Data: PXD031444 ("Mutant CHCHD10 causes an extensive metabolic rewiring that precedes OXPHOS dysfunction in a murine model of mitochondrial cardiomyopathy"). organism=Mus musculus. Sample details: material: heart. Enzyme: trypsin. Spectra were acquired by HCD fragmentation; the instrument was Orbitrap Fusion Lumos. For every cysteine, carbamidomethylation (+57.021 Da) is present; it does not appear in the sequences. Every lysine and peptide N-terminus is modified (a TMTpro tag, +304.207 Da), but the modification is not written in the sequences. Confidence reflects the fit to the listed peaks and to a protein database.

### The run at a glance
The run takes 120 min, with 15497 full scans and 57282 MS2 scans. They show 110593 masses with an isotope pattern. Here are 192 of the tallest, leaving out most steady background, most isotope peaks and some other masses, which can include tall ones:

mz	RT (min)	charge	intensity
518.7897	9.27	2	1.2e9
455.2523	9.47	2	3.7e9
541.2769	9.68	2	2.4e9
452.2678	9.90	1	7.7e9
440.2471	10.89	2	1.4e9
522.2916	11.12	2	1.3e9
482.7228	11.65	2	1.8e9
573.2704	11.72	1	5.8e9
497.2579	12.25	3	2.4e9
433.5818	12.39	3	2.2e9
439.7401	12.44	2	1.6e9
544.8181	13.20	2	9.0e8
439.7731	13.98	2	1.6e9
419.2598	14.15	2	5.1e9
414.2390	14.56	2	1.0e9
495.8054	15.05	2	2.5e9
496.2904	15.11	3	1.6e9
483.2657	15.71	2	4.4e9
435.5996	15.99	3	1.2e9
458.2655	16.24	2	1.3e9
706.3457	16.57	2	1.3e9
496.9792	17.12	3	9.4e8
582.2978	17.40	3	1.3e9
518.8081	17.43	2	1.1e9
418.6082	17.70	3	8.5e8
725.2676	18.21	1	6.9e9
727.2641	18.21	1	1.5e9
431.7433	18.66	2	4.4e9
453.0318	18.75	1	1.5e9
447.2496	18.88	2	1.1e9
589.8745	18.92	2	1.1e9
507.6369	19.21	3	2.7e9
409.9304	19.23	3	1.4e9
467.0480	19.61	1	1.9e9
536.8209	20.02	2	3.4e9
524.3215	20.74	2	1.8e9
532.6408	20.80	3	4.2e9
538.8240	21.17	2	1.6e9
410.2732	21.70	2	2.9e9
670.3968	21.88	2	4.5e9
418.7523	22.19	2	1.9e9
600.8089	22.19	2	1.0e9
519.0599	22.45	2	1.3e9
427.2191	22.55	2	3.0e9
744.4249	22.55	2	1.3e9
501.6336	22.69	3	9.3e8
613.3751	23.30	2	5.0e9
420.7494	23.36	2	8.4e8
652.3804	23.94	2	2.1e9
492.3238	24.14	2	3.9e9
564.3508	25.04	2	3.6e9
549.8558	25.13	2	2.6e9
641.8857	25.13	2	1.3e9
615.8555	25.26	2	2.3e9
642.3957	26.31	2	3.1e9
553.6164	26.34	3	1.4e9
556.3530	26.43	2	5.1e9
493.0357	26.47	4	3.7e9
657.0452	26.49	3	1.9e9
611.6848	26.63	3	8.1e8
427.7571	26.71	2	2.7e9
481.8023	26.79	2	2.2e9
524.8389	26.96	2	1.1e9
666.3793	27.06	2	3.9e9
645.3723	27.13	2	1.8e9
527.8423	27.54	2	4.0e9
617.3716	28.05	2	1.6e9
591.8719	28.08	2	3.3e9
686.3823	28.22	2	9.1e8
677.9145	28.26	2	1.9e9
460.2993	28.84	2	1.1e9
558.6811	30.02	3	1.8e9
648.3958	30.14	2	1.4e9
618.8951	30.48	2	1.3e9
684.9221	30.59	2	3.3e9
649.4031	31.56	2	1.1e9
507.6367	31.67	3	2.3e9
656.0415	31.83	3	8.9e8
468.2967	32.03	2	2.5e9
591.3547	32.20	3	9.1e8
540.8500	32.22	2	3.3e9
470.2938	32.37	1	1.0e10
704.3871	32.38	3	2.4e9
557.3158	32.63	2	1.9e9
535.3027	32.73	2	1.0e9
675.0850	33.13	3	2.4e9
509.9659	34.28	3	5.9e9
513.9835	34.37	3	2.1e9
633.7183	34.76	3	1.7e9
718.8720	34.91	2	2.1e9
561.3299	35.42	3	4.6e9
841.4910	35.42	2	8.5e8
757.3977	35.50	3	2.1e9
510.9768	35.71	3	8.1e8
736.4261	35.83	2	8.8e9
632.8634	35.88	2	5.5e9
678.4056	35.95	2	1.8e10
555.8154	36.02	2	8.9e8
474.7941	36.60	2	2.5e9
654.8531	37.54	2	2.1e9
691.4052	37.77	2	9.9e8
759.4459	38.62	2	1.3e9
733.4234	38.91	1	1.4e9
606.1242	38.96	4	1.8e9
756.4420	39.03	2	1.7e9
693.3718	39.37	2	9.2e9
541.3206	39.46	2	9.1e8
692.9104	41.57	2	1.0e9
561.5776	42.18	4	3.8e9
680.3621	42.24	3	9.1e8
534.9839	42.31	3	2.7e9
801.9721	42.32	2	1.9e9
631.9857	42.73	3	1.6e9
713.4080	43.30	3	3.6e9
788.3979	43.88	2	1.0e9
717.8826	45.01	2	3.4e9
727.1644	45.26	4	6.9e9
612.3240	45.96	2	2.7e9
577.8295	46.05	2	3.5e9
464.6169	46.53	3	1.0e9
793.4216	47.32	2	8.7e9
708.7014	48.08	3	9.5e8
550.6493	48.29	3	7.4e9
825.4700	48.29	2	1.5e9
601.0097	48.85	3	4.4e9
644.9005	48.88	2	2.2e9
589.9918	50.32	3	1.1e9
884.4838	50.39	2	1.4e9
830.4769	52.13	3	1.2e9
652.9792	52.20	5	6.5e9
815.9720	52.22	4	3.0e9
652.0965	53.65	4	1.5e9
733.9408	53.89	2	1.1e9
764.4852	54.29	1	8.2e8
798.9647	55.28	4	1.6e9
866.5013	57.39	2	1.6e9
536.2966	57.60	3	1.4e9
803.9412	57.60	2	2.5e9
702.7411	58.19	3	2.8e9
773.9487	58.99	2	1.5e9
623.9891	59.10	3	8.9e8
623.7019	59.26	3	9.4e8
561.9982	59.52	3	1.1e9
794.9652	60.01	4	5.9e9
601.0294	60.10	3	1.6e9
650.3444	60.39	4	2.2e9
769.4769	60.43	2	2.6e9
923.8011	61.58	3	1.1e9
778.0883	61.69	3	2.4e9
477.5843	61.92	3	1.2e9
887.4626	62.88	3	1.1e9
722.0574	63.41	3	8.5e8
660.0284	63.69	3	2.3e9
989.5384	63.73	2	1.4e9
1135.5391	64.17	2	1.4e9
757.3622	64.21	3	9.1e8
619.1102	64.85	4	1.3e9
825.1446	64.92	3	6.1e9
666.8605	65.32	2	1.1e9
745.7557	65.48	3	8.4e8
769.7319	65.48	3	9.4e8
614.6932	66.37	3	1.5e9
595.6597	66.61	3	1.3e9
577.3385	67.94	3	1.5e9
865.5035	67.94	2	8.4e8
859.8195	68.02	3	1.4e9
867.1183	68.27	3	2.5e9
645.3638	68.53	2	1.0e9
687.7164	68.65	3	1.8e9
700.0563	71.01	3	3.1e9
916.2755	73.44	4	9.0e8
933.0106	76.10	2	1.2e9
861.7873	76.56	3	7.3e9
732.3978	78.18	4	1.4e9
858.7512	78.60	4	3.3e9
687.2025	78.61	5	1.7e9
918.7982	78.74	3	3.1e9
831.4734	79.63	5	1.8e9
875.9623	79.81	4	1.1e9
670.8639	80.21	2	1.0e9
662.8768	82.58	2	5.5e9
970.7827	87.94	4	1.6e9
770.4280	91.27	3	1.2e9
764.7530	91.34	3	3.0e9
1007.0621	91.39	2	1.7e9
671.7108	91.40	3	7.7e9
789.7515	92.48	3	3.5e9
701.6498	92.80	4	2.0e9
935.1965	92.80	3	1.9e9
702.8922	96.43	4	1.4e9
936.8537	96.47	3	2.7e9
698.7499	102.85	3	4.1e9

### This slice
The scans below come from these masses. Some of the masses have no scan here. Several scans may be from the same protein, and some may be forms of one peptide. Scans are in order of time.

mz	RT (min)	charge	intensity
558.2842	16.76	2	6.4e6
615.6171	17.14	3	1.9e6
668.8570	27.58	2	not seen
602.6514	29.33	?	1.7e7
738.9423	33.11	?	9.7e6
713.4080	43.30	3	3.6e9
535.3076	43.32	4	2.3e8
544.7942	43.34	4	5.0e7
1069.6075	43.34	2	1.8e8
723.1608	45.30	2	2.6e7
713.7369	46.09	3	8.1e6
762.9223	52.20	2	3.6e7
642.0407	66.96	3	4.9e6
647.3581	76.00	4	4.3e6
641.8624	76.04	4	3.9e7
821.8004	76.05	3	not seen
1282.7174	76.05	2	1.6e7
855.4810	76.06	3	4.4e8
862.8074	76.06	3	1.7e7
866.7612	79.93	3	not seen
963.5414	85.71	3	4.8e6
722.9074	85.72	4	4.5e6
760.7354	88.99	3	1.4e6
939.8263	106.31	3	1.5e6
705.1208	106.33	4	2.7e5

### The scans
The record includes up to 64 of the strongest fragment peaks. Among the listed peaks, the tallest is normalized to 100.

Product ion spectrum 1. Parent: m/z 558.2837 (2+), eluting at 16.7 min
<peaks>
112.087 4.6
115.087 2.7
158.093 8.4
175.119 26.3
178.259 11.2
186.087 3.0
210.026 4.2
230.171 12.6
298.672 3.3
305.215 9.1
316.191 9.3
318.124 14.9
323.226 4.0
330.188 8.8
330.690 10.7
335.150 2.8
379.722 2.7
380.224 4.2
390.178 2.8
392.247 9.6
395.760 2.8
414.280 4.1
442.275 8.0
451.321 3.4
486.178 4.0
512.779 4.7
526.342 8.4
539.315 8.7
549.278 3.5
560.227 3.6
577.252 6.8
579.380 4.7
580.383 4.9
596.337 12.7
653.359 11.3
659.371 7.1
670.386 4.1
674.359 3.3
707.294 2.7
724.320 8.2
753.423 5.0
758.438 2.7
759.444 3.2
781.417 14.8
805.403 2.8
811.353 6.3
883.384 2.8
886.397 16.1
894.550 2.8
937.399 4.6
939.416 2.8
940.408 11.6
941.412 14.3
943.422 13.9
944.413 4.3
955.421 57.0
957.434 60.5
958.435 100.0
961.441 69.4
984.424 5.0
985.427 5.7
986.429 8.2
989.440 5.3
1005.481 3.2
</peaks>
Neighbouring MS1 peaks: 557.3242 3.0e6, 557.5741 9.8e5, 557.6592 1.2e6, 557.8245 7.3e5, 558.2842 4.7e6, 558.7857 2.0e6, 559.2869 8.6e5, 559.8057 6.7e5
Identified fragments: {"112.087": "Imm-R-NH3", "158.093": "y1-NH3", "175.119": "y1", "305.215": "whole tag", "318.124": "y2-NH3", "335.150": "y2", "392.247": "b1", "539.315": "b2", "549.278": "parent-H2O 2+", "560.227": "y5-NH3", "577.252": "y5", "596.337": "b3", "653.359": "b4", "707.294": "y6-NH3", "724.320": "y6", "753.423": "a5", "781.417": "b5"}
Putative peptide: SFGGQCR - 0.99

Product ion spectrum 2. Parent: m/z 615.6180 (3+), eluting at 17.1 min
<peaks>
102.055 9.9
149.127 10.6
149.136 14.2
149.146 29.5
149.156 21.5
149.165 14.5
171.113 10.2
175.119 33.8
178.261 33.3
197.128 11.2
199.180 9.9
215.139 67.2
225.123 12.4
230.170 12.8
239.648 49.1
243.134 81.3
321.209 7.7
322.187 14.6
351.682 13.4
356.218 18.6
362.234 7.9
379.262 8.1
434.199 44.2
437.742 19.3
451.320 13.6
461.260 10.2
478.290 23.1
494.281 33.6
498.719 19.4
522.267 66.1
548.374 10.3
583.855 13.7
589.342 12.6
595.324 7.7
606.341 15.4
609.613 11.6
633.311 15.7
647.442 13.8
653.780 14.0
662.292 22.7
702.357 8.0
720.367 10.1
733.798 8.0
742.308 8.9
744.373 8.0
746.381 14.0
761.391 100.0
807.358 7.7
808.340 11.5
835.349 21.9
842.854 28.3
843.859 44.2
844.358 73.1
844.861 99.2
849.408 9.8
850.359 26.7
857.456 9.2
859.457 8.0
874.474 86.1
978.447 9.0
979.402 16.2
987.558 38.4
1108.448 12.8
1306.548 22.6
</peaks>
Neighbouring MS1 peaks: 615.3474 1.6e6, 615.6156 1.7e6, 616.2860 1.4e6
Identified fragments: {"102.055": "Imm-E", "175.119": "y1", "239.648": "y3 2+", "322.187": "y2", "362.234": "b1", "434.199": "y7 2+", "461.260": "y3-NH3", "478.290": "y3", "498.719": "y8 2+", "522.267": "b2", "609.613": "parent-H2O 3+", "633.311": "y5-NH3", "653.780": "y11-NH3 2+", "662.292": "y11 2+", "702.357": "b4-H2O", "720.367": "b4", "733.798": "y12-NH3 2+", "742.308": "y12 2+", "849.408": "b5", "850.359": "y7-NH3", "978.447": "b6", "979.402": "y8-NH3", "1108.448": "y9-NH3", "1306.548": "y11-NH3"}
Putative peptide: GCPTEEGCGDRFR - 0.99

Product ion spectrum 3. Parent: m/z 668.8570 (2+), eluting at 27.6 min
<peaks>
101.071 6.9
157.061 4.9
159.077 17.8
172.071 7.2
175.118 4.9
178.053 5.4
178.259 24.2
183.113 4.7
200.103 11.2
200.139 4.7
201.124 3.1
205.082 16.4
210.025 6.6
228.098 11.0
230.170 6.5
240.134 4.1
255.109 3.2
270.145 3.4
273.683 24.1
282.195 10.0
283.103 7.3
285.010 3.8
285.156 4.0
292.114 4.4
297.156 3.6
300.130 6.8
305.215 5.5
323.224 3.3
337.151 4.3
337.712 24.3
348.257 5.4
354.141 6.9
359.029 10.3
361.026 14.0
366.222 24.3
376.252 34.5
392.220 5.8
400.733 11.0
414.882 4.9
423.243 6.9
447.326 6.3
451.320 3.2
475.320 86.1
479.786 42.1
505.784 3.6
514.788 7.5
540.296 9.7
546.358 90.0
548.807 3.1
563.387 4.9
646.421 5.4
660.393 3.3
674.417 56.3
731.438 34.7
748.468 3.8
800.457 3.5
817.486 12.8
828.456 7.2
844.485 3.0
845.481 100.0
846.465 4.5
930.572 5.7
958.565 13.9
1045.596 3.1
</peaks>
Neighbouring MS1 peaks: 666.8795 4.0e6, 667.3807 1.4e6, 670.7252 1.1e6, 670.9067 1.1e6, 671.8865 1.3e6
Identified fragments: {"101.071": "Imm-Q", "159.077": "internal-SA", "172.071": "internal-GN", "183.113": "internal-LS-H2O", "200.103": "internal-AQ", "201.124": "internal-LS", "205.082": "y2", "285.156": "internal-GNL", "292.114": "y3", "300.130": "internal-QGN", "305.215": "whole tag", "348.257": "a1", "376.252": "b1", "447.326": "a2", "475.320": "b2", "546.358": "b3", "646.421": "a4", "674.417": "b4", "731.438": "b5", "817.486": "a6", "828.456": "b6-NH3", "845.481": "b6", "930.572": "a7", "958.565": "b7", "1045.596": "b8"}
Putative peptide: AVAQGNLSSAD - 0.99

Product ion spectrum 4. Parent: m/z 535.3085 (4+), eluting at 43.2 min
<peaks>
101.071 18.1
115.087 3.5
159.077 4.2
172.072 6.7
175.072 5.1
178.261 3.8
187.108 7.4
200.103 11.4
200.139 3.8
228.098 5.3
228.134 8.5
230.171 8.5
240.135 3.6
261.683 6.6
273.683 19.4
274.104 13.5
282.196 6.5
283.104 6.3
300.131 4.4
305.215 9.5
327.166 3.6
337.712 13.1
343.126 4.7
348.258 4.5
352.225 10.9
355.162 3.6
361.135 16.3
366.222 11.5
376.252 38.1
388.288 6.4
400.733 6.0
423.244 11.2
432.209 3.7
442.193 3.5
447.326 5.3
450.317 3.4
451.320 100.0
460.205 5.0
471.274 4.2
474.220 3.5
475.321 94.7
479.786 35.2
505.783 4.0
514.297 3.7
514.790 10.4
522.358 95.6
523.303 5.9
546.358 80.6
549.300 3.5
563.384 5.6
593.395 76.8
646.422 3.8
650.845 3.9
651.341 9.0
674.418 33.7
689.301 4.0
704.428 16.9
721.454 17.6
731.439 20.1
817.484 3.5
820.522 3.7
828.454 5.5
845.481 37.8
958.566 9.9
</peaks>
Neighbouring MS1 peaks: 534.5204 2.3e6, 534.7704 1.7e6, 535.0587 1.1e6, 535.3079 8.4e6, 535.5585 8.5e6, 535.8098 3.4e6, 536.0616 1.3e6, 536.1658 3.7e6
Against scan 3, this peptide measures about 801.51 Da heavier. Recurring here: scan 3's b1, b2, b3, b4, b5, b6 and b7.
Identified fragments: {"101.071": "Imm-Q", "159.077": "internal-SA", "172.072": "internal-GN", "175.072": "internal-SS", "200.103": "internal-AQ", "200.139": "internal-NL-CO", "228.134": "internal-NL", "261.683": "y2 2+", "274.104": "internal-SAD", "300.131": "internal-QGN", "305.215": "whole tag", "348.258": "a1", "361.135": "internal-SSAD", "376.252": "b1", "447.326": "a2", "451.320": "y1", "475.321": "b2", "522.358": "y2", "546.358": "b3", "593.395": "y3", "646.422": "a4", "674.418": "b4", "704.428": "y4-NH3", "721.454": "y4", "731.439": "b5", "817.484": "a6", "820.522": "y5", "828.454": "b6-NH3", "845.481": "b6", "958.566": "b7"}
Putative peptide: AVAQGNLSSADVQAAK - 0.99

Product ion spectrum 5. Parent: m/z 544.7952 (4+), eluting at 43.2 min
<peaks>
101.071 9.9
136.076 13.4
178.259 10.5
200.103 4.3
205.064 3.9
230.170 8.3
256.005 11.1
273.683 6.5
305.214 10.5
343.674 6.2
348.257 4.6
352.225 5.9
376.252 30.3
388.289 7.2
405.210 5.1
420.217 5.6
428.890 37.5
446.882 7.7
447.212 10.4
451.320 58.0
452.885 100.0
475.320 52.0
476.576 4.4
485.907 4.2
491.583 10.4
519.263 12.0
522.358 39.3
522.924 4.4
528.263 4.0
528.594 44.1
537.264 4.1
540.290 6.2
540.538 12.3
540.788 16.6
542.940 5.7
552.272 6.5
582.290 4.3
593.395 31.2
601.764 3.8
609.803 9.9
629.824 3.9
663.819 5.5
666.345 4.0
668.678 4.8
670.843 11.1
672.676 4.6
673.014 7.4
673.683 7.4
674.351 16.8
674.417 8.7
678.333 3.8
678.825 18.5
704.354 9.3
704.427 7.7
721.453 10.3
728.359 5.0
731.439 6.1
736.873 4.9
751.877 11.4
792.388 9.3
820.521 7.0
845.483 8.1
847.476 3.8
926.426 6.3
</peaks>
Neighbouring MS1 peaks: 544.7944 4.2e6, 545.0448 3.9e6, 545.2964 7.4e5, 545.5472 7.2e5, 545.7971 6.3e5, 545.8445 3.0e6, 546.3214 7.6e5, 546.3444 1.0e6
Relative to scan 4, this peptide measures about 37.95 Da heavier. Recurring here: scan 4's b4, b5, b6, y1, y2, y3, y4 and y5.
Identified fragments: {"101.071": "Imm-Q", "305.214": "whole tag", "348.257": "a1", "376.252": "b1", "451.320": "y1", "475.320": "b2", "522.358": "y2", "540.290": "parent-H2O 4+", "540.538": "parent-NH3 4+", "540.788": "parent-NH3 4+ iso1", "593.395": "y3", "609.803": "y9 2+", "666.345": "y10 2+", "674.417": "b4", "704.427": "y4-NH3", "721.453": "y4", "731.439": "b5", "751.877": "y12 2+", "820.521": "y5", "845.483": "b6"}
Putative peptide: AVAQGNLSSADVQAAK + a calcium ion in place of two protons (+37.947 Da) (site open) - 0.90

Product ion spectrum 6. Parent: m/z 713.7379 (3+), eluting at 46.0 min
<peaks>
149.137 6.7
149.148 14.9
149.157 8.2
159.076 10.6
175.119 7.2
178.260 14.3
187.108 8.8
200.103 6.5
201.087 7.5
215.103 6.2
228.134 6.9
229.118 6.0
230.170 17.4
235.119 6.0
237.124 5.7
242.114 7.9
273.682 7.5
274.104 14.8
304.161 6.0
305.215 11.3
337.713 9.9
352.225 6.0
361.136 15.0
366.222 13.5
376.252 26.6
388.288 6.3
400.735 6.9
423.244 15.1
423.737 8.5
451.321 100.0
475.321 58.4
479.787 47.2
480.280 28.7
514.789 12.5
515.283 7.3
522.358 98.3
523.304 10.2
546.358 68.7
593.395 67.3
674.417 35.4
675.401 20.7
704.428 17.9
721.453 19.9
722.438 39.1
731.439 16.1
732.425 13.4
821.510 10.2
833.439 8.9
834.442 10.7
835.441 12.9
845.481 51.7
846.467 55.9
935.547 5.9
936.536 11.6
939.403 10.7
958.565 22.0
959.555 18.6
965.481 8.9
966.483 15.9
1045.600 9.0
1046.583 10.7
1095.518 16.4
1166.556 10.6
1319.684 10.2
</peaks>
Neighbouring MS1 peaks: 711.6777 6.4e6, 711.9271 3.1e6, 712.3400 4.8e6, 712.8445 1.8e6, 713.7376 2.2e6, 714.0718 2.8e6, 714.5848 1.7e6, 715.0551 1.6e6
Against scan 4, this peptide measures about 0.99 Da heavier. The peaks in common include that scan's b3, b4, b5, b6, b7, y1, y2 and y3. Moved by the same mass: that scan's y4 to 722.438, y5 to 821.510.
Identified fragments: {"159.076": "internal-SA", "187.108": "internal-DV-CO", "200.103": "internal-AQ", "201.087": "internal-Q(deam)A", "215.103": "internal-DV", "228.134": "internal-NL", "229.118": "internal-VQ(deam)", "274.104": "internal-SAD", "305.215": "whole tag", "361.136": "internal-SSAD", "376.252": "b1", "451.321": "y1", "475.321": "b2", "522.358": "y2", "546.358": "b3", "593.395": "y3", "674.417": "b4", "704.428": "y4-H2O", "722.438": "y4", "731.439": "b5", "821.510": "y5", "845.481": "b6", "936.536": "y6", "958.565": "b7", "1045.600": "b8"}
Putative peptide: AVAQGNLSSADVQ(deam)AAK - 0.80; else AVAQGN(deam)LSSADVQAAK - 0.05

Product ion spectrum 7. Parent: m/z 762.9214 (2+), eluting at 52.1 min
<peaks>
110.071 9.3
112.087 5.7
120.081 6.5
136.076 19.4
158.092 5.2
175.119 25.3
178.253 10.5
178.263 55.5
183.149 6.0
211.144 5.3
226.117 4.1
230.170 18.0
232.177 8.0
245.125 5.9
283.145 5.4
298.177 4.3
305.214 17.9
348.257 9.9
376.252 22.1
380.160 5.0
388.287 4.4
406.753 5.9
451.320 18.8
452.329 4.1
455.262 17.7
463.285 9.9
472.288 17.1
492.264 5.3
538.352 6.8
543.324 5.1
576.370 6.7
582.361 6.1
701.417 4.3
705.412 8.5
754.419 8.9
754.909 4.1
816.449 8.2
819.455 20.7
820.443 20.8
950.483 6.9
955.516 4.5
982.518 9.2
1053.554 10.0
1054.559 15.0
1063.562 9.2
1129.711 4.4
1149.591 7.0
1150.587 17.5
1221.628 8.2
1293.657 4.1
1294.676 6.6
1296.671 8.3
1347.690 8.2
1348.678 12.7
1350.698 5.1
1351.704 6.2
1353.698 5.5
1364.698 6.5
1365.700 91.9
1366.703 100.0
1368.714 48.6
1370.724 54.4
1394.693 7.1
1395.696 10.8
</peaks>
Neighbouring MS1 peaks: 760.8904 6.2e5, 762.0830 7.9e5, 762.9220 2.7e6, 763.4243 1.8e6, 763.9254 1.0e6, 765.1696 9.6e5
Identified fragments: {"112.087": "Imm-R-NH3", "136.076": "Imm-Y", "158.092": "y1-NH3", "175.119": "y1", "245.125": "y2-NH3", "298.177": "internal-PLS", "305.214": "whole tag", "348.257": "a1", "376.252": "b1", "455.262": "y4-NH3", "463.285": "b2", "472.288": "y4", "543.324": "y5", "576.370": "b3", "705.412": "b4", "819.455": "b5", "982.518": "b6", "1053.554": "b7", "1149.591": "y10"}
Putative peptide: ASLENYAPLSR - 0.99

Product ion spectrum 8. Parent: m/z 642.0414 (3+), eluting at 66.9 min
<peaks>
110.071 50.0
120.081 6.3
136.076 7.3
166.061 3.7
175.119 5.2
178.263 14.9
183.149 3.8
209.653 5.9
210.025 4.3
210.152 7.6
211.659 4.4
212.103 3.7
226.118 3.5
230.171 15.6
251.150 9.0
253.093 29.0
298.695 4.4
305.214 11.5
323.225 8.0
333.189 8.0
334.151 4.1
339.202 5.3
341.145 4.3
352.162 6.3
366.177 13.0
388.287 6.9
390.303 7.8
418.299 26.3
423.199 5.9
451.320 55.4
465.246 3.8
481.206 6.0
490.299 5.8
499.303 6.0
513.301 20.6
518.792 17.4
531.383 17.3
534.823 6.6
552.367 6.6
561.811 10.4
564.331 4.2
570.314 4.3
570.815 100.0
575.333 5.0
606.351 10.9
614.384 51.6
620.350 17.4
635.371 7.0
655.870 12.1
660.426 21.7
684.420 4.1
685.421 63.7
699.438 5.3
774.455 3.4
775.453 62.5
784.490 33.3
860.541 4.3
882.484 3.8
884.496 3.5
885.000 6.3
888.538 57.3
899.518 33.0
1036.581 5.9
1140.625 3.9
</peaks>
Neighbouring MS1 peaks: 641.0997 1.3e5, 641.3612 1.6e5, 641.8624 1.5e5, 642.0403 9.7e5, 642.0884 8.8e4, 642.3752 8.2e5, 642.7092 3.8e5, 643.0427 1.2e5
Identified fragments: {"110.071": "Imm-H", "136.076": "Imm-Y", "251.150": "internal-LH", "253.093": "internal-HD", "305.214": "whole tag", "352.162": "internal-HDV", "366.177": "internal-N(deam)LH", "390.303": "a1", "418.299": "b1", "423.199": "internal-HDVA", "451.320": "y1", "465.246": "y9 3+", "481.206": "internal-N(deam)LHD", "513.301": "b6 2+", "518.792": "y6 2+", "531.383": "b2", "561.811": "b7-H2O 2+", "570.815": "b7 2+", "575.333": "y7 2+", "614.384": "y2", "620.350": "b8 2+", "655.870": "b9 2+", "660.426": "b3", "685.421": "y3", "775.453": "b4", "784.490": "y4", "860.541": "a5", "882.484": "y5-NH3", "888.538": "b5", "899.518": "y5", "1036.581": "y6", "1140.625": "b7"}
Putative peptide: IIEN(deam)LHDVAYK - 0.99

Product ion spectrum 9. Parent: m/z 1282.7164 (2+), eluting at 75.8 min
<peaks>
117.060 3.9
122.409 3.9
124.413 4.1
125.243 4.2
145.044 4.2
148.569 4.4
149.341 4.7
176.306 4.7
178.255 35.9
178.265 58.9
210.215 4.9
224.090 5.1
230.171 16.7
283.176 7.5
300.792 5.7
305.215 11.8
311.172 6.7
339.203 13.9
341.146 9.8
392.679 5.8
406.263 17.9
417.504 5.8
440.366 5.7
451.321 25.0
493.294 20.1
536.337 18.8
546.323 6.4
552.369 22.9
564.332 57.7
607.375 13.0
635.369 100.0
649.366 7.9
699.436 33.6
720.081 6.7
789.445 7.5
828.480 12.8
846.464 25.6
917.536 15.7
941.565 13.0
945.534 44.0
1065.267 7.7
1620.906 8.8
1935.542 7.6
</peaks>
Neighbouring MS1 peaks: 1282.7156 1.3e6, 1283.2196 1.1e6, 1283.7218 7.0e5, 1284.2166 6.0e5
Identified fragments: {"305.215": "whole tag", "311.172": "internal-PGGV", "339.203": "internal-PLQ", "341.146": "internal-PQD", "406.263": "b1", "451.321": "y1", "493.294": "b2", "536.337": "a3", "546.323": "b3-H2O", "552.369": "y2", "564.332": "b3", "607.375": "a4", "635.369": "b4", "699.436": "y3", "789.445": "b6", "828.480": "y4", "846.464": "b7", "917.536": "a8", "941.565": "y5", "945.534": "b8"}
Putative peptide: TSAAPGGVPLQPQDLEFTK - 0.99

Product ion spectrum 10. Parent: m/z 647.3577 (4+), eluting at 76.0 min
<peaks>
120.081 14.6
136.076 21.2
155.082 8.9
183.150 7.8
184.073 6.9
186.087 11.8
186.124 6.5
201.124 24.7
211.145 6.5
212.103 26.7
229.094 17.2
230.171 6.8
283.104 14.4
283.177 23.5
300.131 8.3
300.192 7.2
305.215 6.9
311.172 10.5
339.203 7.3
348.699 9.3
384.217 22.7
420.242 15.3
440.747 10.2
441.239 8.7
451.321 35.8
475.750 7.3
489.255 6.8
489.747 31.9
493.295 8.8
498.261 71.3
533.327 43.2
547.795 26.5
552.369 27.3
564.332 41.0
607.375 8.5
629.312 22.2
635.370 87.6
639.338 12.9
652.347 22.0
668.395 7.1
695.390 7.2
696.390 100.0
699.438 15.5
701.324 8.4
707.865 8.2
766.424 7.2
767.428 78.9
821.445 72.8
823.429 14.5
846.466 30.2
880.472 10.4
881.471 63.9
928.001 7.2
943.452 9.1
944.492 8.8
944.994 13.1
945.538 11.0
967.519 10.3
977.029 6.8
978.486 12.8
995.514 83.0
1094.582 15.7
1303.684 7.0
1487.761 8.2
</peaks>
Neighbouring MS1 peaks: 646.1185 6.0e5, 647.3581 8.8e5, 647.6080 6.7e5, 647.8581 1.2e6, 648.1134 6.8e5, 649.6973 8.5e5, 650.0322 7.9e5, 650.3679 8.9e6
Against scan 9, this peptide measures about 21.98 Da heavier. The peaks in common include that scan's b2, b3, b4, b7, b8, y1, y2 and y3.
Identified fragments: {"120.081": "Imm-F", "212.103": "internal-PGG", "305.215": "whole tag", "311.172": "internal-PGGV", "339.203": "internal-PLQ", "451.321": "y1", "493.295": "b2", "552.369": "y2", "564.332": "b3", "607.375": "a4", "635.370": "b4", "652.347": "y8 2+", "699.438": "y3", "701.324": "internal-PLQPQD(na)", "707.865": "y9-NH3 2+", "821.445": "y11 2+", "846.466": "b7", "928.001": "y14 2+", "945.538": "b8", "967.519": "y15-H2O 2+", "1303.684": "y8"}
Putative peptide: TSAAPGGVPLQPQDLEFTK with a sodium ion in place of a proton (+21.982 Da) (unlocalised) - 0.90

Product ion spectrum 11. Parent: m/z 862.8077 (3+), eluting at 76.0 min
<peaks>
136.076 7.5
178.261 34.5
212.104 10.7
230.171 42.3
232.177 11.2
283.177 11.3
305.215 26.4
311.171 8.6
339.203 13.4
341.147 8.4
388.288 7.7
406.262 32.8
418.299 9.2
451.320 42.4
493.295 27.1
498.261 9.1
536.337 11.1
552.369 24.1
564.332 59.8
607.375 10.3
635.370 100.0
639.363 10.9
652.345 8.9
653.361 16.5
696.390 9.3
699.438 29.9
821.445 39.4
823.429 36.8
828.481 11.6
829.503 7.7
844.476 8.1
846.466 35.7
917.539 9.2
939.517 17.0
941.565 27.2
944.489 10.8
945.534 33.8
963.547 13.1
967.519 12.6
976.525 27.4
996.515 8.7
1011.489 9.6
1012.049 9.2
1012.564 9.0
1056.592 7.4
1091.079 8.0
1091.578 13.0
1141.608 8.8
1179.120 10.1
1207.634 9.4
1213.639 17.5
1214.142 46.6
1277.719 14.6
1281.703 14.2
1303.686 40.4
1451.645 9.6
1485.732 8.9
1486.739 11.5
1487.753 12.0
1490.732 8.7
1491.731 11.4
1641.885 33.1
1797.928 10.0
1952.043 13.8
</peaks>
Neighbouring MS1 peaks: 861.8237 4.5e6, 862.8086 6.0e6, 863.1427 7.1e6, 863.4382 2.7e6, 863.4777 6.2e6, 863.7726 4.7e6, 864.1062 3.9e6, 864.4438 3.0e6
Same neutral mass as scan 10, at another charge and at about the same time. The peaks in common include scan 10's b7, b8, y1, y2, y3, y8, y8 2+ and y11 2+.
Identified fragments: {"212.104": "internal-PGG", "305.215": "whole tag", "311.171": "internal-PGGV", "339.203": "internal-PLQ", "406.262": "b1", "451.320": "y1", "493.295": "b2", "536.337": "a3", "552.369": "y2", "564.332": "b3", "607.375": "a4", "635.370": "b4", "652.345": "y8 2+", "699.438": "y3", "821.445": "y11 2+", "828.481": "y4", "846.466": "b7", "917.539": "a8", "941.565": "y5", "945.534": "b8", "967.519": "y15-H2O 2+", "976.525": "y15 2+", "1012.049": "y16 2+", "1091.079": "y18 2+", "1091.578": "y18 2+ iso1", "1303.686": "y8", "1641.885": "y11", "1952.043": "y15"}
Putative peptide: TSAAPGGVPLQPQDLEFTK, carrying a sodium ion in place of a proton (+21.982 Da) at an undetermined site - 0.90

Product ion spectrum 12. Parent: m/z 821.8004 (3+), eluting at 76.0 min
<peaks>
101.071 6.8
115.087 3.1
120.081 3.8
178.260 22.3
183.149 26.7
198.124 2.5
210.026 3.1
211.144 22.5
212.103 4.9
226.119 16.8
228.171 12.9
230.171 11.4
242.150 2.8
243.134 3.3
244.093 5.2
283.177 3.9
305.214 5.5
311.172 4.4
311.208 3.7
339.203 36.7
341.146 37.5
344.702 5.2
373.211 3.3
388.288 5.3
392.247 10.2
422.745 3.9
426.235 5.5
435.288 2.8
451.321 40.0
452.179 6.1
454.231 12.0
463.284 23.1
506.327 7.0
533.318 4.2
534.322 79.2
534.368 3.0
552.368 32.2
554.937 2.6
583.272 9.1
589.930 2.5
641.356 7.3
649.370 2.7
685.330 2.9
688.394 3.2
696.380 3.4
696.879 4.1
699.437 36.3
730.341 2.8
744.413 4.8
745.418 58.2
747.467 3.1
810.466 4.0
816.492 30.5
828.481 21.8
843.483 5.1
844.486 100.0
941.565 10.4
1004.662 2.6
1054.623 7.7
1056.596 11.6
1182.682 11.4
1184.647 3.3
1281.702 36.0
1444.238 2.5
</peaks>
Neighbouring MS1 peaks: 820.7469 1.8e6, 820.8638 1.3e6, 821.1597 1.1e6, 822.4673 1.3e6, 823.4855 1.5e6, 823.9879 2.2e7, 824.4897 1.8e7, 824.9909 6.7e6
Relative to scan 9, the neutral mass is about 101.04 Da lighter. The peaks in common include scan 9's y1, y2, y3, y4 and y5. Moved by the same mass: that scan's b2 to 392.247 (b1 here), b3 to 463.284 (b2 here), b4 to 534.322 (b3 here), b6 to 688.394 (b5 here), b7 to 745.418 (b6 here).
Identified fragments: {"101.071": "Imm-Q", "120.081": "Imm-F", "183.149": "internal-PL-CO", "198.124": "internal-QP-CO", "211.144": "internal-PL", "212.103": "internal-PGG", "226.119": "internal-QP", "242.150": "internal-LQ", "243.134": "internal-LE", "244.093": "internal-QD", "305.214": "whole tag", "311.172": "internal-PGGV", "339.203": "internal-PLQ", "341.146": "internal-PQD", "392.247": "b1", "435.288": "a2", "451.321": "y1", "454.231": "internal-PQDL", "463.284": "b2", "506.327": "a3", "534.322": "b3", "552.368": "y2", "583.272": "internal-PQDLE", "641.356": "y8 2+", "688.394": "b5", "696.380": "y9-H2O 2+", "696.879": "y9-H2O 2+ iso1", "699.437": "y3", "730.341": "internal-PQDLEF", "745.418": "b6", "810.466": "y4-H2O", "816.492": "a7", "828.481": "y4", "844.486": "b7", "941.565": "y5", "1054.623": "b9", "1056.596": "y6", "1182.682": "b10", "1184.647": "y7", "1281.702": "y8"}
Putative peptide: SAAPGGVPLQPQDLEFTK - 0.99

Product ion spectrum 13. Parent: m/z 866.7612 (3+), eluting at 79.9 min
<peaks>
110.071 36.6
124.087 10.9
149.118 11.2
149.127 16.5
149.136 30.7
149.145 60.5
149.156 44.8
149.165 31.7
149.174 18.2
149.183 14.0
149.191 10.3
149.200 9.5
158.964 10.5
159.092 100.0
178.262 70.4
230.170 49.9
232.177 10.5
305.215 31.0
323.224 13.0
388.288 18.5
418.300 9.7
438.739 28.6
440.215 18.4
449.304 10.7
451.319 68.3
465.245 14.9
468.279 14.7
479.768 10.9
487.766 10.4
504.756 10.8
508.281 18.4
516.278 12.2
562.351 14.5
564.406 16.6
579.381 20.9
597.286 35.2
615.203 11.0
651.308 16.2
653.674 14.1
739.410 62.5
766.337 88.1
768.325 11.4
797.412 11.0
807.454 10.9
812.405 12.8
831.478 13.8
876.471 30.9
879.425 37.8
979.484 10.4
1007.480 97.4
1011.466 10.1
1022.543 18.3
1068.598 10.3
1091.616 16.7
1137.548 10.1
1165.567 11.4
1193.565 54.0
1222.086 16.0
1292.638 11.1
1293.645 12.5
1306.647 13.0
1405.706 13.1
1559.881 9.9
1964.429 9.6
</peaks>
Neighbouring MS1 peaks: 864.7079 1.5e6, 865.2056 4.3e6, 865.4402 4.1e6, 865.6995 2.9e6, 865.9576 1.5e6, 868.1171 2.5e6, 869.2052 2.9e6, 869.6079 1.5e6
Identified fragments: {"110.071": "Imm-H", "159.092": "Imm-W", "305.215": "whole tag", "438.739": "y4 2+", "451.319": "y1", "465.245": "b1", "562.351": "y2-NH3", "579.381": "y2", "597.286": "y7 2+", "651.308": "b3", "739.410": "y3", "766.337": "b4", "876.471": "y4", "879.425": "b5", "979.484": "a6", "1007.480": "b6", "1165.567": "a7", "1193.565": "b7", "1292.638": "y8", "1293.645": "y8 iso1", "1306.647": "b8", "1405.706": "b9"}
Putative peptide: CGEDLQWLVGEMHCQK - 0.99

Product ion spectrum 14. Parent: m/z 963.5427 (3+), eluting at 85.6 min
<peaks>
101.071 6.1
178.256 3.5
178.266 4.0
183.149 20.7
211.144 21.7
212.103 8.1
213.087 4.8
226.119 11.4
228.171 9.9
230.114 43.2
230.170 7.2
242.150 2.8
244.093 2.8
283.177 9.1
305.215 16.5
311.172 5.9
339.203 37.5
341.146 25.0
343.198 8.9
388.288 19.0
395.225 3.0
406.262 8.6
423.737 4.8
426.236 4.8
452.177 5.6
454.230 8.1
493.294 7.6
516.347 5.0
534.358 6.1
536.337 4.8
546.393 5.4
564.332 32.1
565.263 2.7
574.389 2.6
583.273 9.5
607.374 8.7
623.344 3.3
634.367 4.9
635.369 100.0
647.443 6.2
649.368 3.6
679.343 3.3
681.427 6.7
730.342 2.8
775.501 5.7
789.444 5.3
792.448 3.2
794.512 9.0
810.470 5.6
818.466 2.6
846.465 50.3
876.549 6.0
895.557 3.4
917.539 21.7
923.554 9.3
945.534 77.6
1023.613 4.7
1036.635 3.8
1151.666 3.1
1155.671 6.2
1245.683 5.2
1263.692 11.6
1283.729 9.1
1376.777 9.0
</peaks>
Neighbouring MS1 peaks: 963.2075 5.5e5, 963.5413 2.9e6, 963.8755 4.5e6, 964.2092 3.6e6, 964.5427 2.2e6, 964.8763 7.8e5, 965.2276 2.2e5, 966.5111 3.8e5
Relative to scan 9, the neutral mass is about 324.19 Da heavier. Recurring here: scan 9's b1, b2, b3, b4, b6, b7 and b8. Shifted by that mass: scan 9's y1 to 775.501 (y4 here), y2 to 876.549 (y5 here), y3 to 1023.613 (y6 here).
Identified fragments: {"101.071": "Imm-Q", "183.149": "internal-PL-CO", "211.144": "internal-PL", "212.103": "y2-H2O", "213.087": "y2-NH3", "226.119": "internal-QP", "230.114": "y2", "242.150": "internal-LQ", "244.093": "internal-QD", "305.215": "whole tag", "311.172": "internal-PGGV", "339.203": "internal-PLQ", "341.146": "internal-PQD", "343.198": "y3", "406.262": "b1", "454.230": "internal-PQDL", "493.294": "b2", "516.347": "internal-TK-H2O", "534.358": "internal-TK", "536.337": "a3", "546.393": "internal-KL", "564.332": "b3", "583.273": "internal-PQDLE", "607.374": "a4", "635.369": "b4", "647.443": "internal-TKL", "679.343": "internal-PLQPQD", "681.427": "internal-FTK", "730.342": "internal-PQDLEF", "775.501": "y4", "789.444": "b6", "794.512": "internal-FTKL", "810.470": "internal-EFTK", "818.466": "a7", "846.465": "b7", "876.549": "y5", "917.539": "a8", "945.534": "b8", "1023.613": "y6", "1155.671": "b10", "1283.729": "b11"}
Putative peptide: TSAAPGGVPLQPQDLEFTKLPN - 0.99

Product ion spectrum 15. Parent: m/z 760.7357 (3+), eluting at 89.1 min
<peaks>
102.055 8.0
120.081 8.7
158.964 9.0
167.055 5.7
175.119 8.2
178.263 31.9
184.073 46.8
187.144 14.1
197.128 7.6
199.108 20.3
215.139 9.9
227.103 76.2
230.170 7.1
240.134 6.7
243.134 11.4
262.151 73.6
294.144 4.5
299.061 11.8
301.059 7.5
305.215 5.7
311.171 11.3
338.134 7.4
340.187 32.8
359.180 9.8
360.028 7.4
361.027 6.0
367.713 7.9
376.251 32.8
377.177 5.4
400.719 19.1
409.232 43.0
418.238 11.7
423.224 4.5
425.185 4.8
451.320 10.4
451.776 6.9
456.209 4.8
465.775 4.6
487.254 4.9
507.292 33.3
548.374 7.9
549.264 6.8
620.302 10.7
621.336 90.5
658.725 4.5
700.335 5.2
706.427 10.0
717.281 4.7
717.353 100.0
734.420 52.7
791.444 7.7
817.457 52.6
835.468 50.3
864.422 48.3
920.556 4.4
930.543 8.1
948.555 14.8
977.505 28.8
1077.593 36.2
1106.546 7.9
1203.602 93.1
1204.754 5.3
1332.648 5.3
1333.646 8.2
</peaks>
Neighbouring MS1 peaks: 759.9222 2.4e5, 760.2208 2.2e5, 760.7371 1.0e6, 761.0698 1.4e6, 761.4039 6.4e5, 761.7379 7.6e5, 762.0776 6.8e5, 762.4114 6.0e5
Identified fragments: {"102.055": "Imm-E", "120.081": "Imm-F", "175.119": "y1", "187.144": "internal-LT-CO", "197.128": "internal-LT-H2O", "199.108": "internal-EP-CO", "215.139": "internal-LT", "227.103": "internal-EP", "240.134": "internal-PAA", "243.134": "internal-LE", "262.151": "y2", "305.215": "whole tag", "340.187": "internal-LEP", "359.180": "y7 2+", "376.251": "b1", "377.177": "y3", "456.209": "internal-PAATD", "487.254": "internal-PEIF", "507.292": "b2", "549.264": "y5", "620.302": "y6", "621.336": "b3", "706.427": "a4", "717.353": "y7", "734.420": "b4", "817.457": "b5-H2O", "835.468": "b5", "864.422": "y8", "920.556": "a6", "930.543": "b6-H2O", "948.555": "b6", "977.505": "y9", "1077.593": "b7", "1106.546": "y10", "1203.602": "y11", "1332.648": "y12", "1333.646": "y12 iso1"}
Putative peptide: AMNLTLEPEIFPAATDSR - 0.99

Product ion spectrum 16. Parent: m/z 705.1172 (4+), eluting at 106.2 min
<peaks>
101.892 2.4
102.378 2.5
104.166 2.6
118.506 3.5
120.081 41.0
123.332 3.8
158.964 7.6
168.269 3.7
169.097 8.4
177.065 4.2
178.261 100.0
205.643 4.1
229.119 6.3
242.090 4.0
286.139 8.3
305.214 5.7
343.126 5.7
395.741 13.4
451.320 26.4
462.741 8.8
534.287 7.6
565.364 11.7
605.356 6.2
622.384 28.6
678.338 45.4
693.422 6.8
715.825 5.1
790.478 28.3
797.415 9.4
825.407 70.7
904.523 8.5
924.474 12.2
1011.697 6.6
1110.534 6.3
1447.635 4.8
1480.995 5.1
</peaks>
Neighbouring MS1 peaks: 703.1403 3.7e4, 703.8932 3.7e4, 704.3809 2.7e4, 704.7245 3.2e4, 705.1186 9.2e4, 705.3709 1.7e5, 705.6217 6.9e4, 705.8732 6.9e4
Identified fragments: {"120.081": "Imm-F", "169.097": "internal-PA", "229.119": "internal-DL", "286.139": "internal-VAD", "305.214": "whole tag", "395.741": "y5 2+", "451.320": "y1", "534.287": "b3", "565.364": "y2", "605.356": "y3-NH3", "622.384": "y3", "678.338": "b5", "693.422": "y4", "790.478": "y5", "797.415": "a6", "825.407": "b6", "904.523": "y6", "924.474": "b7", "1110.534": "b9"}
Putative peptide: GGDSGFVADLSFLDLDNPAGNK - 0.99

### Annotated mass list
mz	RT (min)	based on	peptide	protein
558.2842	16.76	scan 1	SFGGQCR	C7
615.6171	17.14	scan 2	GCPTEEGCGDRFR	C7
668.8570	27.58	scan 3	AVAQGNLSSAD	Uqcrc2
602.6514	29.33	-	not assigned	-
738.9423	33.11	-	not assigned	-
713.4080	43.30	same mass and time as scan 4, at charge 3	AVAQGNLSSADVQAAK	Uqcrc2
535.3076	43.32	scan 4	AVAQGNLSSADVQAAK	Uqcrc2
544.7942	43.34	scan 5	AVAQGNLSSADVQAAK and a calcium ion in place of two protons (+37.947 Da), position not fixed by the fragments	Uqcrc2
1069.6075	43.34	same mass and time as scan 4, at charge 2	AVAQGNLSSADVQAAK	Uqcrc2
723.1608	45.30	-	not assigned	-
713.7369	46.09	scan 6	AVAQGNLSSADVQ(deam)AAK (site uncertain)	Uqcrc2
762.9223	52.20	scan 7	ASLENYAPLSR	Uqcrc2
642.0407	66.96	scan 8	IIEN(deam)LHDVAYK	Uqcrc2
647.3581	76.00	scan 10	TSAAPGGVPLQPQDLEFTK with a sodium ion in place of a proton (+21.982 Da) (unlocalised)	Uqcrc2
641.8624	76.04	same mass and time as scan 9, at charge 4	TSAAPGGVPLQPQDLEFTK	Uqcrc2
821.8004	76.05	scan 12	SAAPGGVPLQPQDLEFTK	Uqcrc2
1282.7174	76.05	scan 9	TSAAPGGVPLQPQDLEFTK	Uqcrc2
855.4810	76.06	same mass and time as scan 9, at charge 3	TSAAPGGVPLQPQDLEFTK	Uqcrc2
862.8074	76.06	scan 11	TSAAPGGVPLQPQDLEFTK with a sodium ion in place of a proton (+21.982 Da); the site is not settled	Uqcrc2
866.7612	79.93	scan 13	CGEDLQWLVGEMHCQK	C7
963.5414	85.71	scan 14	TSAAPGGVPLQPQDLEFTKLPN	Uqcrc2
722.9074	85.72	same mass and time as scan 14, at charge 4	TSAAPGGVPLQPQDLEFTKLPN	Uqcrc2
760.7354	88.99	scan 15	AMNLTLEPEIFPAATDSR	Acy1
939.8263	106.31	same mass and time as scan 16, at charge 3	GGDSGFVADLSFLDLDNPAGNK	C7
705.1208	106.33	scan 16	GGDSGFVADLSFLDLDNPAGNK	C7

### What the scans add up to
- Scans 1, 2, 13 and 16: 4 peptides of Complement component C7 (C7, D3YXF5). These scans cover residues 78-90, 159-165, 379-400 and 613-628 of its 845 residues.
- Scans 3, 4, 5, 6, 7, 8, 9, 10, 11, 12 and 14: 7 peptides of Cytochrome b-c1 complex subunit 2, mitochondrial (Uqcrc2, Q9DB77). These scans cover residues 24-45, 50-60, 173-183 and 360-375 of its 453 residues.